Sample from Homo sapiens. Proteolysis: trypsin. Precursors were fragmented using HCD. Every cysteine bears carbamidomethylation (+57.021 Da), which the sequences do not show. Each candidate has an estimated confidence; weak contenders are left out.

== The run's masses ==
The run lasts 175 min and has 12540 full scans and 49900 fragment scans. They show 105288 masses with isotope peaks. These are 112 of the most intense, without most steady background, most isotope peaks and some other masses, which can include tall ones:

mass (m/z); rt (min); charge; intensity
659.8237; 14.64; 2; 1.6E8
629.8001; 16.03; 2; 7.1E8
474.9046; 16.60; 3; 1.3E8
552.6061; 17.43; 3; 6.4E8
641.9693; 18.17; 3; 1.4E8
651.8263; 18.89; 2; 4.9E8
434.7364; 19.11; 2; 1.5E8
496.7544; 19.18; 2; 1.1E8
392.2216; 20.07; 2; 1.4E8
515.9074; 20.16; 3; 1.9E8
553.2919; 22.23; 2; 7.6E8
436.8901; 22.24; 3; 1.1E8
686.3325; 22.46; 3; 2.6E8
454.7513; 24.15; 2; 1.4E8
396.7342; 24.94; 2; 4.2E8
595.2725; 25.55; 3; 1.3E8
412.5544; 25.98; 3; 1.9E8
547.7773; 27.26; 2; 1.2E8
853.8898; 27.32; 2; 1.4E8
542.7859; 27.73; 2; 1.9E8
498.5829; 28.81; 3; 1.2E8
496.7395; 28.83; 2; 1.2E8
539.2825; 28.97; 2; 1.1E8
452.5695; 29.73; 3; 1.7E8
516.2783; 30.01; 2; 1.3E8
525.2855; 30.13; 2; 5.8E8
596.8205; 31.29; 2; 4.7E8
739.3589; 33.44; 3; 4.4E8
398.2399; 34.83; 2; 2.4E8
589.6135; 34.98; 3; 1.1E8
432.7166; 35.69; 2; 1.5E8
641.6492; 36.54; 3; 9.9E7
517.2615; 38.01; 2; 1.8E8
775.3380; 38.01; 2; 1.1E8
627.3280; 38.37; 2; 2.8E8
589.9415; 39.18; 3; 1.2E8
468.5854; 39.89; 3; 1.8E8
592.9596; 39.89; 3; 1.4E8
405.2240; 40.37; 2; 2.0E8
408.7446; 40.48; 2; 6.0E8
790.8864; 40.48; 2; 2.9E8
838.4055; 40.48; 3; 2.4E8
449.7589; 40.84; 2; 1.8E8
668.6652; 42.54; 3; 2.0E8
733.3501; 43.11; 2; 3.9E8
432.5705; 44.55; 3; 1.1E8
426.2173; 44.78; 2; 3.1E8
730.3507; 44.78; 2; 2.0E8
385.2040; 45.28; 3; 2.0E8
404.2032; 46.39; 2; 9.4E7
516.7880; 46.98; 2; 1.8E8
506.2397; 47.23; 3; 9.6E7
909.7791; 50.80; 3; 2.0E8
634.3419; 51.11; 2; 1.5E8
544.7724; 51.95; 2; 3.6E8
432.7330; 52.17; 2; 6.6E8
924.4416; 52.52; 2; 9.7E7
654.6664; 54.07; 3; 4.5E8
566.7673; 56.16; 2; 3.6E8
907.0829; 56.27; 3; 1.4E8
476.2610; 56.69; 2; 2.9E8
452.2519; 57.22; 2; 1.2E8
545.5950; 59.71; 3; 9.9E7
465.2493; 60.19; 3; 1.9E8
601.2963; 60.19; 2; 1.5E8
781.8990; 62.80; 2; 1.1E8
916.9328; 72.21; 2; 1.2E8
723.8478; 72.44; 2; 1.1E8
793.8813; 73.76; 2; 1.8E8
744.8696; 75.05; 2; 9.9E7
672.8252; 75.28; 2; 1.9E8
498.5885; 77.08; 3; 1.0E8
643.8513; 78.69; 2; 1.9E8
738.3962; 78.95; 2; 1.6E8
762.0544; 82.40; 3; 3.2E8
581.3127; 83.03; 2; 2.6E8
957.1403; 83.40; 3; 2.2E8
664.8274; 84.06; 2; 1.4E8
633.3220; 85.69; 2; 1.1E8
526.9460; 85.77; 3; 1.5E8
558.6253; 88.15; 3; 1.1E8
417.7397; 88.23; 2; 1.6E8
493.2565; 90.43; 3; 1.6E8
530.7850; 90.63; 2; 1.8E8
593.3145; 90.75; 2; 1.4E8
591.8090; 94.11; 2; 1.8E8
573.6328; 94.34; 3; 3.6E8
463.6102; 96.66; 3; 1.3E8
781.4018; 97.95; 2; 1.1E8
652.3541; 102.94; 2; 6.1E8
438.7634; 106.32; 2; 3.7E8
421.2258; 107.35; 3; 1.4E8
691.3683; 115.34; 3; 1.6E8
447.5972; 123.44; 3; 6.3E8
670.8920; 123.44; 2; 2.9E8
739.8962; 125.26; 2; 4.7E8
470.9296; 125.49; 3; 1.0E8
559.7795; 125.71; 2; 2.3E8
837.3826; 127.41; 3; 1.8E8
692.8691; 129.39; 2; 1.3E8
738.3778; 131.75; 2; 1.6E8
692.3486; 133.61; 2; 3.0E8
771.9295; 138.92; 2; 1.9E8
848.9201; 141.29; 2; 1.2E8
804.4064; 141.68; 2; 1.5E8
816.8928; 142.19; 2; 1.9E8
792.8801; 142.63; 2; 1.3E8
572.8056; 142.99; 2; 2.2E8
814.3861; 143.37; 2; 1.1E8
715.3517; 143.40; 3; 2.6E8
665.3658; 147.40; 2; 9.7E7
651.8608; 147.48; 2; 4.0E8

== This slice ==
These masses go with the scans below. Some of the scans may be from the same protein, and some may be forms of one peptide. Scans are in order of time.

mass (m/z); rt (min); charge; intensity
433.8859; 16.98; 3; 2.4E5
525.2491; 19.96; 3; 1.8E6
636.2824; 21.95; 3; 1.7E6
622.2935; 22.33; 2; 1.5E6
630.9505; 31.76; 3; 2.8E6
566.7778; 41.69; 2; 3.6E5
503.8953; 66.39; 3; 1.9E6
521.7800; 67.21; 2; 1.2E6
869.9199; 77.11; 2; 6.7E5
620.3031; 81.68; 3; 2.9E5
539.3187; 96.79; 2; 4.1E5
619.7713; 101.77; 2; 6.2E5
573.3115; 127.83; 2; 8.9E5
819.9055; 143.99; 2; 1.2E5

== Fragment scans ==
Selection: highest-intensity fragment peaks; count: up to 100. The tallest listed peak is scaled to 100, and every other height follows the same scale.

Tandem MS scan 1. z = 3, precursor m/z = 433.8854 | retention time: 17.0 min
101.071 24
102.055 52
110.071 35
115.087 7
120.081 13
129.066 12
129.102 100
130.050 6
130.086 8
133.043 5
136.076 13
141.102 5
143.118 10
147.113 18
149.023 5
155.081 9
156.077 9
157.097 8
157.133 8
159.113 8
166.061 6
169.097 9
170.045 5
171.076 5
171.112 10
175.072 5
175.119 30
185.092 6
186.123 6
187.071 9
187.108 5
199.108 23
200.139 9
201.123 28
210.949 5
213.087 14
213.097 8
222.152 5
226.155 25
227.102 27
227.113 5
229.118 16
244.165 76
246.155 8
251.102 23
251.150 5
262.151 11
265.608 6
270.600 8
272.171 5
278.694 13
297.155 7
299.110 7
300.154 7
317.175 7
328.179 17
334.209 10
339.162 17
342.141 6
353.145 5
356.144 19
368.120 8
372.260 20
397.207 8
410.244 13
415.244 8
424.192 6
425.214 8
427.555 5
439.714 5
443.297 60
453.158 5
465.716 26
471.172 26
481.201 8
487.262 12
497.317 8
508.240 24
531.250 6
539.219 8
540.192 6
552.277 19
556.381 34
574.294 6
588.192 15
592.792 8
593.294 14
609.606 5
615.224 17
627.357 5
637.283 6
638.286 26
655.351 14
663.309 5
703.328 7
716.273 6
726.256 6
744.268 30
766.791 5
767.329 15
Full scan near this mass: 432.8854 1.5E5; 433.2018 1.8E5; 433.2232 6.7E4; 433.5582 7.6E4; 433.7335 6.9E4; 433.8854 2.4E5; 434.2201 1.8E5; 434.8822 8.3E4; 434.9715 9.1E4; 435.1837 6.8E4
Peptide call: PEEDSGELAKPK (prob. 0.99)
From: Serine-threonine kinase receptor-associated protein (STRAP, Q9Y3F4)
Peak identities: 147.113 y_1, 244.165 y_2, 372.260 y_3, 443.297 y_4, 222.152 y_4²⁺, 556.381 y_5, 278.694 y_5²⁺, 415.244 y_8²⁺, 227.102 b_2, 356.144 b_3, 471.172 b_4, 615.224 b_6, 744.268 b_7, 129.102 y_1-H2O, 130.086 y_1-NH3, 226.155 y_2-H2O, 334.209 y_6-H2O²⁺, 592.792 y_11-H2O²⁺, 453.158 b_4-H2O, 540.192 b_5-H2O, 726.256 b_7-H2O, 199.108 a_2, 716.273 a_7, 300.154 internal-GEL, 102.055 immonium E

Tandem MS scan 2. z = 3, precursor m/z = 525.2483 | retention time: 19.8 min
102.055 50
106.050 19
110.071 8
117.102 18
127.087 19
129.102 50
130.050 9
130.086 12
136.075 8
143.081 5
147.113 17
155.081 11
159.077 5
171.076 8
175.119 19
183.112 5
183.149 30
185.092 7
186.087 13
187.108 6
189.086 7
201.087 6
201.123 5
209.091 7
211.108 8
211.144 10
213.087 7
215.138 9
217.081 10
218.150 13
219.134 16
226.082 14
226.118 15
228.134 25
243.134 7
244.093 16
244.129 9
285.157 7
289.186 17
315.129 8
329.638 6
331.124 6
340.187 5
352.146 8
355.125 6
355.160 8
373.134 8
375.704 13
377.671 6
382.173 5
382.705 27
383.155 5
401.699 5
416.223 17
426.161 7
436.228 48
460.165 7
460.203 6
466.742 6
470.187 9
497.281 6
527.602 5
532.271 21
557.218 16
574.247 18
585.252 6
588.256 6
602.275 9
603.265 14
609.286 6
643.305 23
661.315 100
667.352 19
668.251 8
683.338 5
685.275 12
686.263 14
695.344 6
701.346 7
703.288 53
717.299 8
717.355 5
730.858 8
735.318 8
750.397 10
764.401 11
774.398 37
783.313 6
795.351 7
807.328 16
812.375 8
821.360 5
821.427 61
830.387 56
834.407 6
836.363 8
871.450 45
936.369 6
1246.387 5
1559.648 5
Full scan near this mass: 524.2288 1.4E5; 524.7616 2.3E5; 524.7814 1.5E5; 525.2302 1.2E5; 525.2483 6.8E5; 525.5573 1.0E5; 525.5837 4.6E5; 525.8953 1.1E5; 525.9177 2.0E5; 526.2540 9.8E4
Peptide call: DKSENEPIENEAAK (prob. 0.99)
From: Succinate--CoA ligase [GDP-forming] subunit beta, mitochondrial (SUCLG2, Q96I99)
Peak identities: 147.113 y_1, 218.150 y_2, 289.186 y_3, 532.271 y_5, 661.315 y_6, 774.398 y_7, 871.450 y_8, 436.228 y_8²⁺, 244.129 b_2, 460.203 b_4, 574.247 b_5, 703.288 b_6, 352.146 b_6²⁺, 129.102 y_1-H2O, 130.086 y_1-NH3, 201.123 y_2-NH3, 643.305 y_6-H2O, 226.118 b_2-H2O, 557.218 b_5-NH3, 685.275 b_6-H2O, 686.263 b_6-NH3, 783.313 b_7-NH3, 315.129 internal-NEA, 331.124 internal-SEN, 340.187 internal-EPI, 355.125 internal-ENE-H2O, 373.134 internal-ENE, 460.165 internal-SENE, 470.187 internal-ENEP, 102.055 immonium E

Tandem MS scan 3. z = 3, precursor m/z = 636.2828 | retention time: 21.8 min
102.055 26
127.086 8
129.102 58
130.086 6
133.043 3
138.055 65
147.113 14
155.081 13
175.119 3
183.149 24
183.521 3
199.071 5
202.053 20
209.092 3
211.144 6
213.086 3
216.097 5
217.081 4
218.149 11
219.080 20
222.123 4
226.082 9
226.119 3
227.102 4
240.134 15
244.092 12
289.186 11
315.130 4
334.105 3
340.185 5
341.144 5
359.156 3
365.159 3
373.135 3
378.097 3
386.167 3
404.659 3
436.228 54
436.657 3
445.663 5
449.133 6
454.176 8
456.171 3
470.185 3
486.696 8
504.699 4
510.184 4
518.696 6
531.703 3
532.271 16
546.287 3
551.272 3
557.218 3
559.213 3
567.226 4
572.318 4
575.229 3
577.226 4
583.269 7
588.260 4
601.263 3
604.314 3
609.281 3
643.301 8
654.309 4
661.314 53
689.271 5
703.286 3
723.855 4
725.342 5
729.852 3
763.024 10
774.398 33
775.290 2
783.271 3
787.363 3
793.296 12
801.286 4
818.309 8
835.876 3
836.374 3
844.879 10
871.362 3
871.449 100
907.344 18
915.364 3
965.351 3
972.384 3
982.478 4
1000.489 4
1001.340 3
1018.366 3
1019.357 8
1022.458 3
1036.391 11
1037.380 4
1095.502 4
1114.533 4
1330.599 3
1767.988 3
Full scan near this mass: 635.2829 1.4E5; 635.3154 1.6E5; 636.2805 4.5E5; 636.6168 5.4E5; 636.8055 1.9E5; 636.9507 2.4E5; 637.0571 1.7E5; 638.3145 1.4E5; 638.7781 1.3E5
Relative to scan 2, the neutral mass is about 333.10 Da heavier. Shared peaks include scan 2's y_1, y_2, y_3, y_5, y_6, y_7, y_8 and y_8²⁺. Shifted by that mass, divided by the ion's charge: scan 2's b_2 to 577.226 (b_5 here), b_4 to 793.296 (b_7 here), b_5 to 907.344 (b_8 here), b_6 to 1036.391 (b_9 here), b_6²⁺ to 518.696 (b_9²⁺ here).
Peptide call: AM(ox)DDKSENEPIENEAAK (prob. 0.99)
From: Succinate--CoA ligase [GDP-forming] subunit beta, mitochondrial (SUCLG2, Q96I99)
Peak identities: 147.113 y_1, 218.149 y_2, 289.186 y_3, 532.271 y_5, 661.314 y_6, 774.398 y_7, 871.449 y_8, 436.228 y_8²⁺, 1000.489 y_9, 1114.533 y_10, 1330.599 y_12, 729.852 y_13²⁺, 787.363 y_14²⁺, 844.879 y_15²⁺, 219.080 b_2, 334.105 b_3, 449.133 b_4, 577.226 b_5, 793.296 b_7, 907.344 b_8, 454.176 b_8²⁺, 1036.391 b_9, 518.696 b_9²⁺, 567.226 b_10²⁺, 129.102 y_1-H2O, 130.086 y_1-NH3, 643.301 y_6-H2O, 982.478 y_9-H2O, 835.876 y_15-H2O²⁺, 836.374 y_15-NH3²⁺, 155.081 b_2-CH4SO, 559.213 b_5-H2O, 775.290 b_7-H2O, 445.663 b_8-NH3²⁺, 972.384 b_9-CH4SO, 1018.366 b_9-H2O, 1019.357 b_9-NH3, 510.184 b_9-NH3²⁺, 183.149 internal-PI-CO, 199.071 internal-SE-H2O, 209.092 internal-EP-H2O, 211.144 internal-PI, 216.097 internal-EN-CO, 217.081 internal-SE, 226.082 internal-EN-H2O, 227.102 internal-EP, 244.092 internal-EN, 315.130 internal-NEA, 340.185 internal-EPI, 341.144 internal-NEP, 359.156 internal-DDK, 373.135 internal-ENE, 378.097 internal-M(ox)DD, 386.167 internal-NEAA, 470.185 internal-ENEP, 583.269 internal-PIENE, 654.309 internal-PIENEA, 102.055 immonium E

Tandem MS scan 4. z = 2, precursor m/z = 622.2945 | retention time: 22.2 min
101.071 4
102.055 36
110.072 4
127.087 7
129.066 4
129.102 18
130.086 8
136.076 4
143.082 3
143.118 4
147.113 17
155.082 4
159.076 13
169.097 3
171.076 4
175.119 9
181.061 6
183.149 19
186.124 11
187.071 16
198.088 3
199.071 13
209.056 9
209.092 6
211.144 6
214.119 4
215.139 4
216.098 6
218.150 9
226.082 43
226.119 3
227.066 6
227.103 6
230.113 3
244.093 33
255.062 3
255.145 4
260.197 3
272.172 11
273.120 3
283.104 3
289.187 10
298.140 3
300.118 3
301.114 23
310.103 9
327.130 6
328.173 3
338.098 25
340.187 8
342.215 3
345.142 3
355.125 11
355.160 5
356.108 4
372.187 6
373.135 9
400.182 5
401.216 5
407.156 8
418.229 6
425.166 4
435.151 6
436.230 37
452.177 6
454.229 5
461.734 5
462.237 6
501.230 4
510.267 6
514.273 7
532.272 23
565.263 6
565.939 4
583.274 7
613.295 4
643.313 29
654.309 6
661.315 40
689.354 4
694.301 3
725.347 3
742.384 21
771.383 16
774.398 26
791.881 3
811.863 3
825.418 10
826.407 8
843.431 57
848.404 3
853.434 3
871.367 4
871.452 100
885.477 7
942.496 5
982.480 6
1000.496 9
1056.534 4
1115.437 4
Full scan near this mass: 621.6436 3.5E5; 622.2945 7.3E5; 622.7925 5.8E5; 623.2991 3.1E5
Compared with scan 2, this peptide measures about 330.15 Da lighter. The peaks in common include scan 2's y_1, y_2, y_3, y_5, y_6, y_7, y_8 and y_8²⁺. Shifted by that mass: scan 2's b_5 to 244.093 (b_2 here), b_6 to 373.135 (b_3 here).
Peptide call: ENEPIENEAAK (prob. 0.99)
From: Succinate--CoA ligase [GDP-forming] subunit beta, mitochondrial (SUCLG2, Q96I99)
Peak identities: 147.113 y_1, 218.150 y_2, 289.187 y_3, 418.229 y_4, 532.272 y_5, 661.315 y_6, 774.398 y_7, 871.452 y_8, 436.230 y_8²⁺, 1000.496 y_9, 244.093 b_2, 373.135 b_3, 583.274 b_5, 129.102 y_1-H2O, 130.086 y_1-NH3, 853.434 y_8-H2O, 982.480 y_9-H2O, 226.082 b_2-H2O, 227.066 b_2-NH3, 355.125 b_3-H2O, 356.108 b_3-NH3, 452.177 b_4-H2O, 565.263 b_5-H2O, 694.301 b_6-H2O, 102.055 a_1, 216.098 a_2, 345.142 a_3, 143.082 internal-AA, 183.149 internal-PI-CO, 209.092 internal-EP-H2O, 211.144 internal-PI, 227.103 internal-EP, 340.187 internal-EPI, 454.229 internal-NEPI, 654.309 internal-PIENEA

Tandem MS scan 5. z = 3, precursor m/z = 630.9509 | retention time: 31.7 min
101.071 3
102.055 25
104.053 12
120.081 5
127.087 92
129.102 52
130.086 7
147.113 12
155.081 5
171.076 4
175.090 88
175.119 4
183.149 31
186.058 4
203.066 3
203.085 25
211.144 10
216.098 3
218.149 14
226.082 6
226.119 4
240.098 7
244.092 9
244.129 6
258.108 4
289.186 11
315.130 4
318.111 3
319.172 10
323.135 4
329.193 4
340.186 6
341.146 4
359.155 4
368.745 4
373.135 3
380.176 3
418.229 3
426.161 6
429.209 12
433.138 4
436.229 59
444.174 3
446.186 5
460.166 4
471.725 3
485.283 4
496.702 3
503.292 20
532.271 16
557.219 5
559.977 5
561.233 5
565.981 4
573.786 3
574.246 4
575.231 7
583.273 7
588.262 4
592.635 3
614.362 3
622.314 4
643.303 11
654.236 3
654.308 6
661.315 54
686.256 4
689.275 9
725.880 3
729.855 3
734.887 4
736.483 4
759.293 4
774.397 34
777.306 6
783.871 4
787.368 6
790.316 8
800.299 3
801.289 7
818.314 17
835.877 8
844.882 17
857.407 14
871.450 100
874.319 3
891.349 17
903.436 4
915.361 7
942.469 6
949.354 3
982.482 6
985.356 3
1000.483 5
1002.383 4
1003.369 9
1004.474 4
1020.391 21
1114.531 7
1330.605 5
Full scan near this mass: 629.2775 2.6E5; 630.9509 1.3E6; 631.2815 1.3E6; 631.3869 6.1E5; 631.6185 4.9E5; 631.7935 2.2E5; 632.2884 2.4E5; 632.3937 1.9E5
Compared with scan 3, this peptide measures about 16.00 Da lighter. The peaks in common include that scan's y_8, y_8²⁺, y_9, y_10, y_12, y_13²⁺, y_14²⁺ and y_15²⁺. Shifted by that mass: scan 3's b_2 to 203.085, b_3 to 318.111, b_4 to 433.138, b_5 to 561.233, b_7 to 777.306.
Peptide call: AMDDKSENEPIENEAAK (prob. 0.99)
From: Succinate--CoA ligase [GDP-forming] subunit beta, mitochondrial (SUCLG2, Q96I99)
Peak identities: 147.113 y_1, 218.149 y_2, 289.186 y_3, 418.229 y_4, 532.271 y_5, 661.315 y_6, 774.397 y_7, 871.450 y_8, 436.229 y_8²⁺, 1000.483 y_9, 1114.531 y_10, 1330.605 y_12, 729.855 y_13²⁺, 787.368 y_14²⁺, 844.882 y_15²⁺, 203.085 b_2, 318.111 b_3, 433.138 b_4, 561.233 b_5, 777.306 b_7, 891.349 b_8, 1020.391 b_9, 129.102 y_1-H2O, 130.086 y_1-NH3, 643.303 y_6-H2O, 982.482 y_9-H2O, 835.877 y_15-H2O²⁺, 759.293 b_7-H2O, 874.319 b_8-NH3, 1002.383 b_9-H2O, 1003.369 b_9-NH3, 175.090 a_2, 183.149 internal-PI-CO, 211.144 internal-PI, 216.098 internal-EN-CO, 226.082 internal-EN-H2O, 244.092 internal-EN, 244.129 internal-DK, 315.130 internal-NEA, 323.135 internal-NEP-H2O, 340.186 internal-EPI, 341.146 internal-NEP, 359.155 internal-DDK, 373.135 internal-ENE, 444.174 internal-ENEA, 446.186 internal-DDKS, 460.166 internal-SENE, 583.273 internal-PIENE, 654.308 internal-PIENEA, 102.055 immonium E, 104.053 immonium M

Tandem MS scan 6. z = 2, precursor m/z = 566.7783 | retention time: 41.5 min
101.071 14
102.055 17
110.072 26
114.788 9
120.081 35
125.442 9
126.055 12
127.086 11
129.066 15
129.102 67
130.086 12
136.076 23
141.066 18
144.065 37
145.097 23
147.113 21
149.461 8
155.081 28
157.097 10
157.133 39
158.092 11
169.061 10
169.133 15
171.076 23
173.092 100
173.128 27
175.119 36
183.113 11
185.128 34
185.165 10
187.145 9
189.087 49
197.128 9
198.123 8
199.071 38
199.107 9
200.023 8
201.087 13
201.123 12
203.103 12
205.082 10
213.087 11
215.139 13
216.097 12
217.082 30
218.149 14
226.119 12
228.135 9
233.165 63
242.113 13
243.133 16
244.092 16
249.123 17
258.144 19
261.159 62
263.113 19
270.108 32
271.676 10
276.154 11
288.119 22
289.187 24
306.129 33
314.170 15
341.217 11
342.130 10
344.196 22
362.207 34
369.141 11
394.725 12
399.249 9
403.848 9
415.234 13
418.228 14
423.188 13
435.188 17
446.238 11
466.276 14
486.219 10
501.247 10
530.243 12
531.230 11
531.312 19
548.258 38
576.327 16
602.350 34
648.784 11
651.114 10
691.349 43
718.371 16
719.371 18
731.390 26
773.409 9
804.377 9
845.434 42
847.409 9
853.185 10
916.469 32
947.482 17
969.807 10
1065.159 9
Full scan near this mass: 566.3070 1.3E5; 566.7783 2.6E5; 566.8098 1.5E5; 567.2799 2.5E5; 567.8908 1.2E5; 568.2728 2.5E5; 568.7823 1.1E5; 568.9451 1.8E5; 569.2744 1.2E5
Peptide call: DTANEALEAAK (prob. 0.99)
From: Succinate--CoA ligase [GDP-forming] subunit beta, mitochondrial (SUCLG2, Q96I99)
Peak identities: 147.113 y_1, 218.149 y_2, 289.187 y_3, 418.228 y_4, 531.312 y_5, 602.350 y_6, 731.390 y_7, 845.434 y_8, 916.469 y_9, 217.082 b_2, 288.119 b_3, 129.102 y_1-H2O, 130.086 y_1-NH3, 201.123 y_2-NH3, 199.071 b_2-H2O, 270.108 b_3-H2O, 189.087 a_2, 314.170 internal-EAL, 102.055 immonium E

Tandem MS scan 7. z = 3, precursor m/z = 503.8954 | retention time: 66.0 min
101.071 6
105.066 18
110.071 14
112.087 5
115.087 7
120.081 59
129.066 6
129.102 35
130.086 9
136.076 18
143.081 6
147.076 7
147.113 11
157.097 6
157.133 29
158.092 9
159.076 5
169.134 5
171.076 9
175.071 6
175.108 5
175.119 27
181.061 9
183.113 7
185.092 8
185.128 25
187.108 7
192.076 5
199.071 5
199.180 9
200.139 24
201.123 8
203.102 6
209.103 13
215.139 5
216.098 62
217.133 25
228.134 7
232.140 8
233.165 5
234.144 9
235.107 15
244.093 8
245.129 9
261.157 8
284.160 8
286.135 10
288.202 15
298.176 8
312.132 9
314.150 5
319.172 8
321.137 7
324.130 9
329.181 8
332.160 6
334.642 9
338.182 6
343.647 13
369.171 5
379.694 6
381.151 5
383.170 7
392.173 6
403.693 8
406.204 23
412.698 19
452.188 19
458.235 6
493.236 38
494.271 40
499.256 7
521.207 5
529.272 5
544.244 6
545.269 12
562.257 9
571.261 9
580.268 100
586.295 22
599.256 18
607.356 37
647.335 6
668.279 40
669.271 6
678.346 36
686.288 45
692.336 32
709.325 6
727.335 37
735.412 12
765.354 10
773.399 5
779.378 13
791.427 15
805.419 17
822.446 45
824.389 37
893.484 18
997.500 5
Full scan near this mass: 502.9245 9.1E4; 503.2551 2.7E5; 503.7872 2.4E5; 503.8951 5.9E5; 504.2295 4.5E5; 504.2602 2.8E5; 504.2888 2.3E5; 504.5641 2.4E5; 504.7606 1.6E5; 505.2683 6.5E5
Peptide call: AHDQFSPFSSSSGR (prob. 0.99)
From: Methylcrotonoyl-CoA carboxylase subunit alpha, mitochondrial (MCCC1, Q96RQ3)
Peak identities: 175.119 y_1, 232.140 y_2, 319.172 y_3, 406.204 y_4, 493.236 y_5, 580.268 y_6, 727.335 y_7, 824.389 y_8, 412.698 y_8²⁺, 209.103 b_2, 324.130 b_3, 452.188 b_4, 599.256 b_5, 686.288 b_6, 343.647 b_6²⁺, 392.173 b_7²⁺, 668.279 b_13²⁺, 158.092 y_1-NH3, 562.257 y_6-H2O, 709.325 y_7-H2O, 403.693 y_8-H2O²⁺, 334.642 b_6-H2O²⁺, 383.170 b_7-H2O²⁺, 571.261 a_5, 314.150 internal-FSP-H2O, 332.160 internal-FSP, 381.151 internal-HDQ, 101.071 immonium Q, 110.071 immonium H, 112.087 immonium R-NH3, 120.081 immonium F

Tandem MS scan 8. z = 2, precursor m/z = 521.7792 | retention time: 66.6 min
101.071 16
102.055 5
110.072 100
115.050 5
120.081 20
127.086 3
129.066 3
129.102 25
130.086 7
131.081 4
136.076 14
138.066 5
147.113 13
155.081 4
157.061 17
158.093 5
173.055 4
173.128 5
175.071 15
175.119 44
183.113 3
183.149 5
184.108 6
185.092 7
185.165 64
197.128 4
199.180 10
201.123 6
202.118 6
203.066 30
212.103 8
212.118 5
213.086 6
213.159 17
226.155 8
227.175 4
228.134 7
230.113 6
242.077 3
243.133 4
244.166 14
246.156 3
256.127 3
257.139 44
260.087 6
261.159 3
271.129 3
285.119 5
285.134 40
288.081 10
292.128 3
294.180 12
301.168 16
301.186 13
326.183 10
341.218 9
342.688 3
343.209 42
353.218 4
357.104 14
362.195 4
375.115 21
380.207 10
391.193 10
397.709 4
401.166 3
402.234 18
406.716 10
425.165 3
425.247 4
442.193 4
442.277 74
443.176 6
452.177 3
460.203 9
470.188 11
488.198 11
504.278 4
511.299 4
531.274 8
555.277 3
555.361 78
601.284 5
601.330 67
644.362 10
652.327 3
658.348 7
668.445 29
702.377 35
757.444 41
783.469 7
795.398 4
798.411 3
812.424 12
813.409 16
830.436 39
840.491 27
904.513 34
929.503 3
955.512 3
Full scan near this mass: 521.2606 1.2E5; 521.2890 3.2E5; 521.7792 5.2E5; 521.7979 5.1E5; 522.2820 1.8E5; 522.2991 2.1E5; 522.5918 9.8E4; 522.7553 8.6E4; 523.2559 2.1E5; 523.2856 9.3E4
Peptide call: SDGDLIVPAR (prob. 0.99)
From: Methylmalonic aciduria type A protein, mitochondrial (MMAA, Q8IVH4)
Peak identities: 175.119 y_1, 246.156 y_2, 343.209 y_3, 442.277 y_4, 555.361 y_5, 668.445 y_6, 783.469 y_7, 840.491 y_8, 955.512 y_9, 203.066 b_2, 260.087 b_3, 375.115 b_4, 488.198 b_5, 601.284 b_6, 158.093 y_1-NH3, 326.183 y_3-NH3, 425.247 y_4-NH3, 242.077 b_3-H2O, 357.104 b_4-H2O, 470.188 b_5-H2O, 175.071 a_2, 460.203 a_5, 288.081 internal-DGD, 401.166 internal-DGDL

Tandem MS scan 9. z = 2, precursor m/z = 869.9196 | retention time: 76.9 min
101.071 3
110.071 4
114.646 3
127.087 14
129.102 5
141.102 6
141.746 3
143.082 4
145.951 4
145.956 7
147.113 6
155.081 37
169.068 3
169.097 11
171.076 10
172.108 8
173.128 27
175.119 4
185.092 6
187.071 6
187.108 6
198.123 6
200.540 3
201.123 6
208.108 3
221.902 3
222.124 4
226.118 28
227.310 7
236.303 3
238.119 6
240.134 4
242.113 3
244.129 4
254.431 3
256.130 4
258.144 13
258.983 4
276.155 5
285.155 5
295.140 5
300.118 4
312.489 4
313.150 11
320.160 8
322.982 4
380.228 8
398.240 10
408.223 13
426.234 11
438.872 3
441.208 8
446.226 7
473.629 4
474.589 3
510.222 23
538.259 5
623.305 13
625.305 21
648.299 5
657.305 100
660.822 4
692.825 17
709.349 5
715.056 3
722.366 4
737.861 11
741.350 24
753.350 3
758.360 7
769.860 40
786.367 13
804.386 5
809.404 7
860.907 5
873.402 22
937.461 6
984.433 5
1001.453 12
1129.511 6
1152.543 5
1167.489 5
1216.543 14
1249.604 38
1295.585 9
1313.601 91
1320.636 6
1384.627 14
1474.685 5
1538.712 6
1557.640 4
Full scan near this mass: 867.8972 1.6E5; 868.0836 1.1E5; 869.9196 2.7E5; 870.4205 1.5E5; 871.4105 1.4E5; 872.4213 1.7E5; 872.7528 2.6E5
Peptide call: SIGPAPSQQSYLSM(ox)EK (prob. 0.99)
From: Methylcrotonoyl-CoA carboxylase subunit alpha, mitochondrial (MCCC1, Q96RQ3)
Peak identities: 147.113 y_1, 276.155 y_2, 510.222 y_4, 623.305 y_5, 786.367 y_6, 873.402 y_7, 1001.453 y_8, 1129.511 y_9, 1216.543 y_10, 1313.601 y_11, 657.305 y_11²⁺, 1384.627 y_12, 692.825 y_12²⁺, 741.350 y_13²⁺, 1538.712 y_14, 769.860 y_14²⁺, 201.123 b_2, 258.144 b_3, 426.234 b_5, 129.102 y_1-H2O, 446.226 y_4-CH4SO, 722.366 y_6-CH4SO, 809.404 y_7-CH4SO, 937.461 y_8-CH4SO, 984.433 y_8-NH3, 1152.543 y_10-CH4SO, 1249.604 y_11-CH4SO, 1295.585 y_11-H2O, 625.305 y_11-CH4SO²⁺, 648.299 y_11-H2O²⁺, 1320.636 y_12-CH4SO, 660.822 y_12-CH4SO²⁺, 709.349 y_13-CH4SO²⁺, 737.861 y_14-CH4SO²⁺, 240.134 b_3-H2O, 408.223 b_5-H2O, 173.128 a_2, 398.240 a_5, 860.907 p-H2O²⁺, 127.087 internal-GP-CO, 141.102 internal-PA-CO, 155.081 internal-GP, 169.097 internal-PA, 185.092 internal-PS, 226.118 internal-GPA, 238.119 internal-APS-H2O, 256.130 internal-APS, 295.140 internal-PSQ-H2O, 313.150 internal-PSQ, 441.208 internal-PSQQ, 101.071 immonium Q

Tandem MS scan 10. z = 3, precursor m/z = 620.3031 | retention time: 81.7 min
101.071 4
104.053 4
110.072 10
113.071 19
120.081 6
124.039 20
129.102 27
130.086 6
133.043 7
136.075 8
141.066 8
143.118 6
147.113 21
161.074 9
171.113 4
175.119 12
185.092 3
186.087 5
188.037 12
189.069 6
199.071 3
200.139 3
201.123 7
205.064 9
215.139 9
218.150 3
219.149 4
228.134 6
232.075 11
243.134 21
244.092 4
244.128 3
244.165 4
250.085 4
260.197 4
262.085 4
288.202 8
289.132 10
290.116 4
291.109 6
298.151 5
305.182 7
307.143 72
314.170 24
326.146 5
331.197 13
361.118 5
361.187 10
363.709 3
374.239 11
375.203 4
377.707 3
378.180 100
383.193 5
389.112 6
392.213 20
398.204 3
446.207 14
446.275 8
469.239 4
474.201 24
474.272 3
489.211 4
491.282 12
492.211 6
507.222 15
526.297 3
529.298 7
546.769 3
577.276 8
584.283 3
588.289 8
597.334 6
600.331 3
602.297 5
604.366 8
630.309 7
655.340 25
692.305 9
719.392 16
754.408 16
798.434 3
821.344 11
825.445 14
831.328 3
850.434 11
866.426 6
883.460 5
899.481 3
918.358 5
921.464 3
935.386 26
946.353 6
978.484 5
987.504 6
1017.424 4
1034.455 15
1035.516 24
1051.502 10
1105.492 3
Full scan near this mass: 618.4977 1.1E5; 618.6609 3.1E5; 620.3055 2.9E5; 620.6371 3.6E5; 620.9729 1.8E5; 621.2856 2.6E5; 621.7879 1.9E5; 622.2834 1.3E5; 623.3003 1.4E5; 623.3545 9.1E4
Peptide call: DLKPSNVAVNEDCELR (prob. 0.99)
From: Mitogen-activated protein kinase 11 (MAPK11, Q15759)
Peak identities: 175.119 y_1, 288.202 y_2, 577.276 y_4, 692.305 y_5, 821.344 y_6, 935.386 y_7, 1034.455 y_8, 1105.492 y_9, 655.340 b_6, 754.408 b_7, 377.707 b_7²⁺, 825.445 b_8, 918.358 y_7-NH3, 1017.424 y_8-NH3, 201.123 a_2, 133.043 immonium C(cam)
Looks chimeric with: GM(ox)GGAMDLVSSAK/2 at m/z 620.29, with 147.113 y_1, 205.064 b_2, 218.150 y_2, 262.085 b_3, 305.182 y_3, 392.213 y_4, 491.282 y_5, 604.366 y_6, 719.392 y_7, 850.434 y_8, 921.464 y_9, 978.484 y_10, 1035.516 y_11

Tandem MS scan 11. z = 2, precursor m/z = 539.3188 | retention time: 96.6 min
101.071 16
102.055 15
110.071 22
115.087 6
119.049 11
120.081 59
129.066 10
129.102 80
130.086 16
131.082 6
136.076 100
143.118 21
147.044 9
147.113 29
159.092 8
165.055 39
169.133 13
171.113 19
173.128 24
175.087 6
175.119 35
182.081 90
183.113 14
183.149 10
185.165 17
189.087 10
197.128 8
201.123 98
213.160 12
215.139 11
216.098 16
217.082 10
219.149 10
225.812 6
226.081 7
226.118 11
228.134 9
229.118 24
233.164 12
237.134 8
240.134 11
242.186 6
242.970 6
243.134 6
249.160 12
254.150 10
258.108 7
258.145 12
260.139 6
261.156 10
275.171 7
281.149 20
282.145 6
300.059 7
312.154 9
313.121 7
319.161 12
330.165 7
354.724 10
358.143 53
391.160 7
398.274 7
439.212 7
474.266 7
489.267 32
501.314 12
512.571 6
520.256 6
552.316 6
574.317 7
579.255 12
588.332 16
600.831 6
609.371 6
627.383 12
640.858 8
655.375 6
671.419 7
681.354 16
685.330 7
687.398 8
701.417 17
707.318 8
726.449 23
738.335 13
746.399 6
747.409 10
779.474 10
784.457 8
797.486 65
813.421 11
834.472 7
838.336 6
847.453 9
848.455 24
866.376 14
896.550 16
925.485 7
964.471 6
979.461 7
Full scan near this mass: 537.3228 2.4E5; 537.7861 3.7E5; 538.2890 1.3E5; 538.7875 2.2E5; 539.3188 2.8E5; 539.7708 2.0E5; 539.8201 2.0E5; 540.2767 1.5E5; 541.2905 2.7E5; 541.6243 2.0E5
Peptide call: KLGVQTVAVY (prob. 0.99)
From: Methylcrotonoyl-CoA carboxylase subunit alpha, mitochondrial (MCCC1, Q96RQ3)
Peak identities: 182.081 y_1, 281.149 y_2, 242.186 b_2, 398.274 b_4, 627.383 b_6, 726.449 b_7, 797.486 b_8, 896.550 b_9, 609.371 b_6-H2O, 354.724 b_7-H2O²⁺, 779.474 b_8-H2O, 101.071 immonium Q, 136.076 immonium Y

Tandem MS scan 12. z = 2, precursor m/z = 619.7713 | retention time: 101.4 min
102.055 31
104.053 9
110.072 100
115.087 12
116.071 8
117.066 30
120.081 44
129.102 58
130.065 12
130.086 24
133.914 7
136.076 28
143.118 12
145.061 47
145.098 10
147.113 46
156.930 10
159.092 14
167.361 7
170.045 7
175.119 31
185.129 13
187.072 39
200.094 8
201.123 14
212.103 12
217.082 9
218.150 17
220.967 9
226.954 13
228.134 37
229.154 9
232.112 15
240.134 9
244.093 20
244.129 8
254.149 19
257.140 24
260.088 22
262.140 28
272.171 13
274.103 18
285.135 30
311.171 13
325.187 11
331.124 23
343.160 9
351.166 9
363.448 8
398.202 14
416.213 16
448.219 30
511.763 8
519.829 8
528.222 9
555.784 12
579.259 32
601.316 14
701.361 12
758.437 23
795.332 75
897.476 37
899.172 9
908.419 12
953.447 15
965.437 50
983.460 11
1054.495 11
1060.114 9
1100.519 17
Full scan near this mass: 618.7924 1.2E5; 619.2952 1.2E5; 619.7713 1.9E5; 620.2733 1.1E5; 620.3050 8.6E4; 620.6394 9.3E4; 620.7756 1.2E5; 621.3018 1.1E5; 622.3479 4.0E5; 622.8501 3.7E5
Peptide call: SGEGISEMWDK (prob. 0.99)
From: Methylmalonic aciduria type A protein, mitochondrial (MMAA, Q8IVH4)
Peak identities: 147.113 y_1, 262.140 y_2, 448.219 y_3, 579.259 y_4, 795.332 y_6, 908.419 y_7, 965.437 y_8, 145.061 b_2, 274.103 b_3, 331.124 b_4, 129.102 y_1-H2O, 130.086 y_1-NH3, 244.129 y_2-H2O, 117.066 a_2, 244.093 internal-GEG, 102.055 immonium E, 104.053 immonium M, 159.092 immonium W

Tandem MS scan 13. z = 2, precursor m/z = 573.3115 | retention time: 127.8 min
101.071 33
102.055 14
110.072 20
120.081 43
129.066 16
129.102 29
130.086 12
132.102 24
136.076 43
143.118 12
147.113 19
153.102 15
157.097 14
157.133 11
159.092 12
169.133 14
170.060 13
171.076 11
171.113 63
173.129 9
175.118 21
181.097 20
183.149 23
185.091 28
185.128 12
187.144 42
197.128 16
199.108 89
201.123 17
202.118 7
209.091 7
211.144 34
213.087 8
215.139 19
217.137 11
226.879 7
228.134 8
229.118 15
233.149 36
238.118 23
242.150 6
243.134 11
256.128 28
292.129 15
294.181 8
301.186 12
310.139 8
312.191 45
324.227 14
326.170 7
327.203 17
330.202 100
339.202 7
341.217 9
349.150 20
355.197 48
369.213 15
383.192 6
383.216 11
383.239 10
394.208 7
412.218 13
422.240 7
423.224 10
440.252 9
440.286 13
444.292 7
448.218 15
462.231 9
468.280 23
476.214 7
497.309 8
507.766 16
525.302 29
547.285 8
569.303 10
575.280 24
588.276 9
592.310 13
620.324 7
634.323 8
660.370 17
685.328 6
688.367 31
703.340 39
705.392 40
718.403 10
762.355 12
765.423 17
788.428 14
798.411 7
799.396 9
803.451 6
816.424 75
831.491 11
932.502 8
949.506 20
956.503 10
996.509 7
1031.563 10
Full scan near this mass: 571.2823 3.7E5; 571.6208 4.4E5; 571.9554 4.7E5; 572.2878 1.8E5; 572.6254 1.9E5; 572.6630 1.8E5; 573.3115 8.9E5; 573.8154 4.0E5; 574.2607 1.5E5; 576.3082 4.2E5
Peptide call: unidentified

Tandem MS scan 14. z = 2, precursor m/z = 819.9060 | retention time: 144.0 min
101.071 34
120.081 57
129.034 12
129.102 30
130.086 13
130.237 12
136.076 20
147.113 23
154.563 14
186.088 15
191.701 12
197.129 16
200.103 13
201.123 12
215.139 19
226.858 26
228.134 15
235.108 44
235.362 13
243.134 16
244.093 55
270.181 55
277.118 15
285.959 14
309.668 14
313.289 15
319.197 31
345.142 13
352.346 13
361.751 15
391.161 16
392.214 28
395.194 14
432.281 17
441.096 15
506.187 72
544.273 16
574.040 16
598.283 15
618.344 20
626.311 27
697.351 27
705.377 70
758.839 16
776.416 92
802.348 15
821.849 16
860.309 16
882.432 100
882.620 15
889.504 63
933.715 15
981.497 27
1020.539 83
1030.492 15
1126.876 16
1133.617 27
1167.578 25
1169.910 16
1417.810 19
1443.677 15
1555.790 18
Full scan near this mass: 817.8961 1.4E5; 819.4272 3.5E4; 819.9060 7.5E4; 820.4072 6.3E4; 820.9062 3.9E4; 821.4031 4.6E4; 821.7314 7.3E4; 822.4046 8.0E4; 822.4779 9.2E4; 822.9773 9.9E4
Peptide call: DFQDLMLASGELTAK (prob. 0.98)
From: Methylmalonic aciduria type A protein, mitochondrial (MMAA, Q8IVH4)
Peak identities: 147.113 y_1, 319.197 y_3, 432.281 y_4, 618.344 y_6, 705.377 y_7, 776.416 y_8, 889.504 y_9, 1020.539 y_10, 1133.617 y_11, 391.161 b_3, 506.187 b_4, 129.102 y_1-H2O, 130.086 y_1-NH3, 201.123 y_2-NH3, 235.108 a_2, 345.142 internal-ASGE, 101.071 immonium Q, 120.081 immonium F

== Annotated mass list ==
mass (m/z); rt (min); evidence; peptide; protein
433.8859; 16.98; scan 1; PEEDSGELAKPK; STRAP
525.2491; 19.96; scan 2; DKSENEPIENEAAK; SUCLG2
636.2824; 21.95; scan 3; AM(ox)DDKSENEPIENEAAK; SUCLG2
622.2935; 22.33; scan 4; ENEPIENEAAK; SUCLG2
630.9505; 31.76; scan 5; AMDDKSENEPIENEAAK; SUCLG2
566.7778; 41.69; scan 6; DTANEALEAAK; SUCLG2
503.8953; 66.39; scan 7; AHDQFSPFSSSSGR; MCCC1
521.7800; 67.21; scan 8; SDGDLIVPAR; MMAA
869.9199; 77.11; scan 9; SIGPAPSQQSYLSM(ox)EK; MCCC1
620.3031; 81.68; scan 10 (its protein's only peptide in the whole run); DLKPSNVAVNEDCELR; MAPK11 (rests on one peptide)
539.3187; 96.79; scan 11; KLGVQTVAVY; MCCC1
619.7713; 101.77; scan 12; SGEGISEMWDK; MMAA
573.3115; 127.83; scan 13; unknown; -
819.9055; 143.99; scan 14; DFQDLMLASGELTAK; MMAA

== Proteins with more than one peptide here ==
- Scans 2, 3, 4, 5 and 6: 4 peptides of Succinate--CoA ligase [GDP-forming] subunit beta, mitochondrial (SUCLG2, Q96I99). These scans cover residues 63-73 and 275-291 of its 432 residues.
- Scans 7, 9 and 11: 3 peptides of Methylcrotonoyl-CoA carboxylase subunit alpha, mitochondrial (MCCC1, Q96RQ3). These scans cover residues 70-79, 97-112 and 530-543 of its 725 residues.
- Scans 8, 12 and 14: 3 peptides of Methylmalonic aciduria type A protein, mitochondrial (MMAA, Q8IVH4). These scans cover residues 291-300, 331-341 and 344-358 of its 418 residues.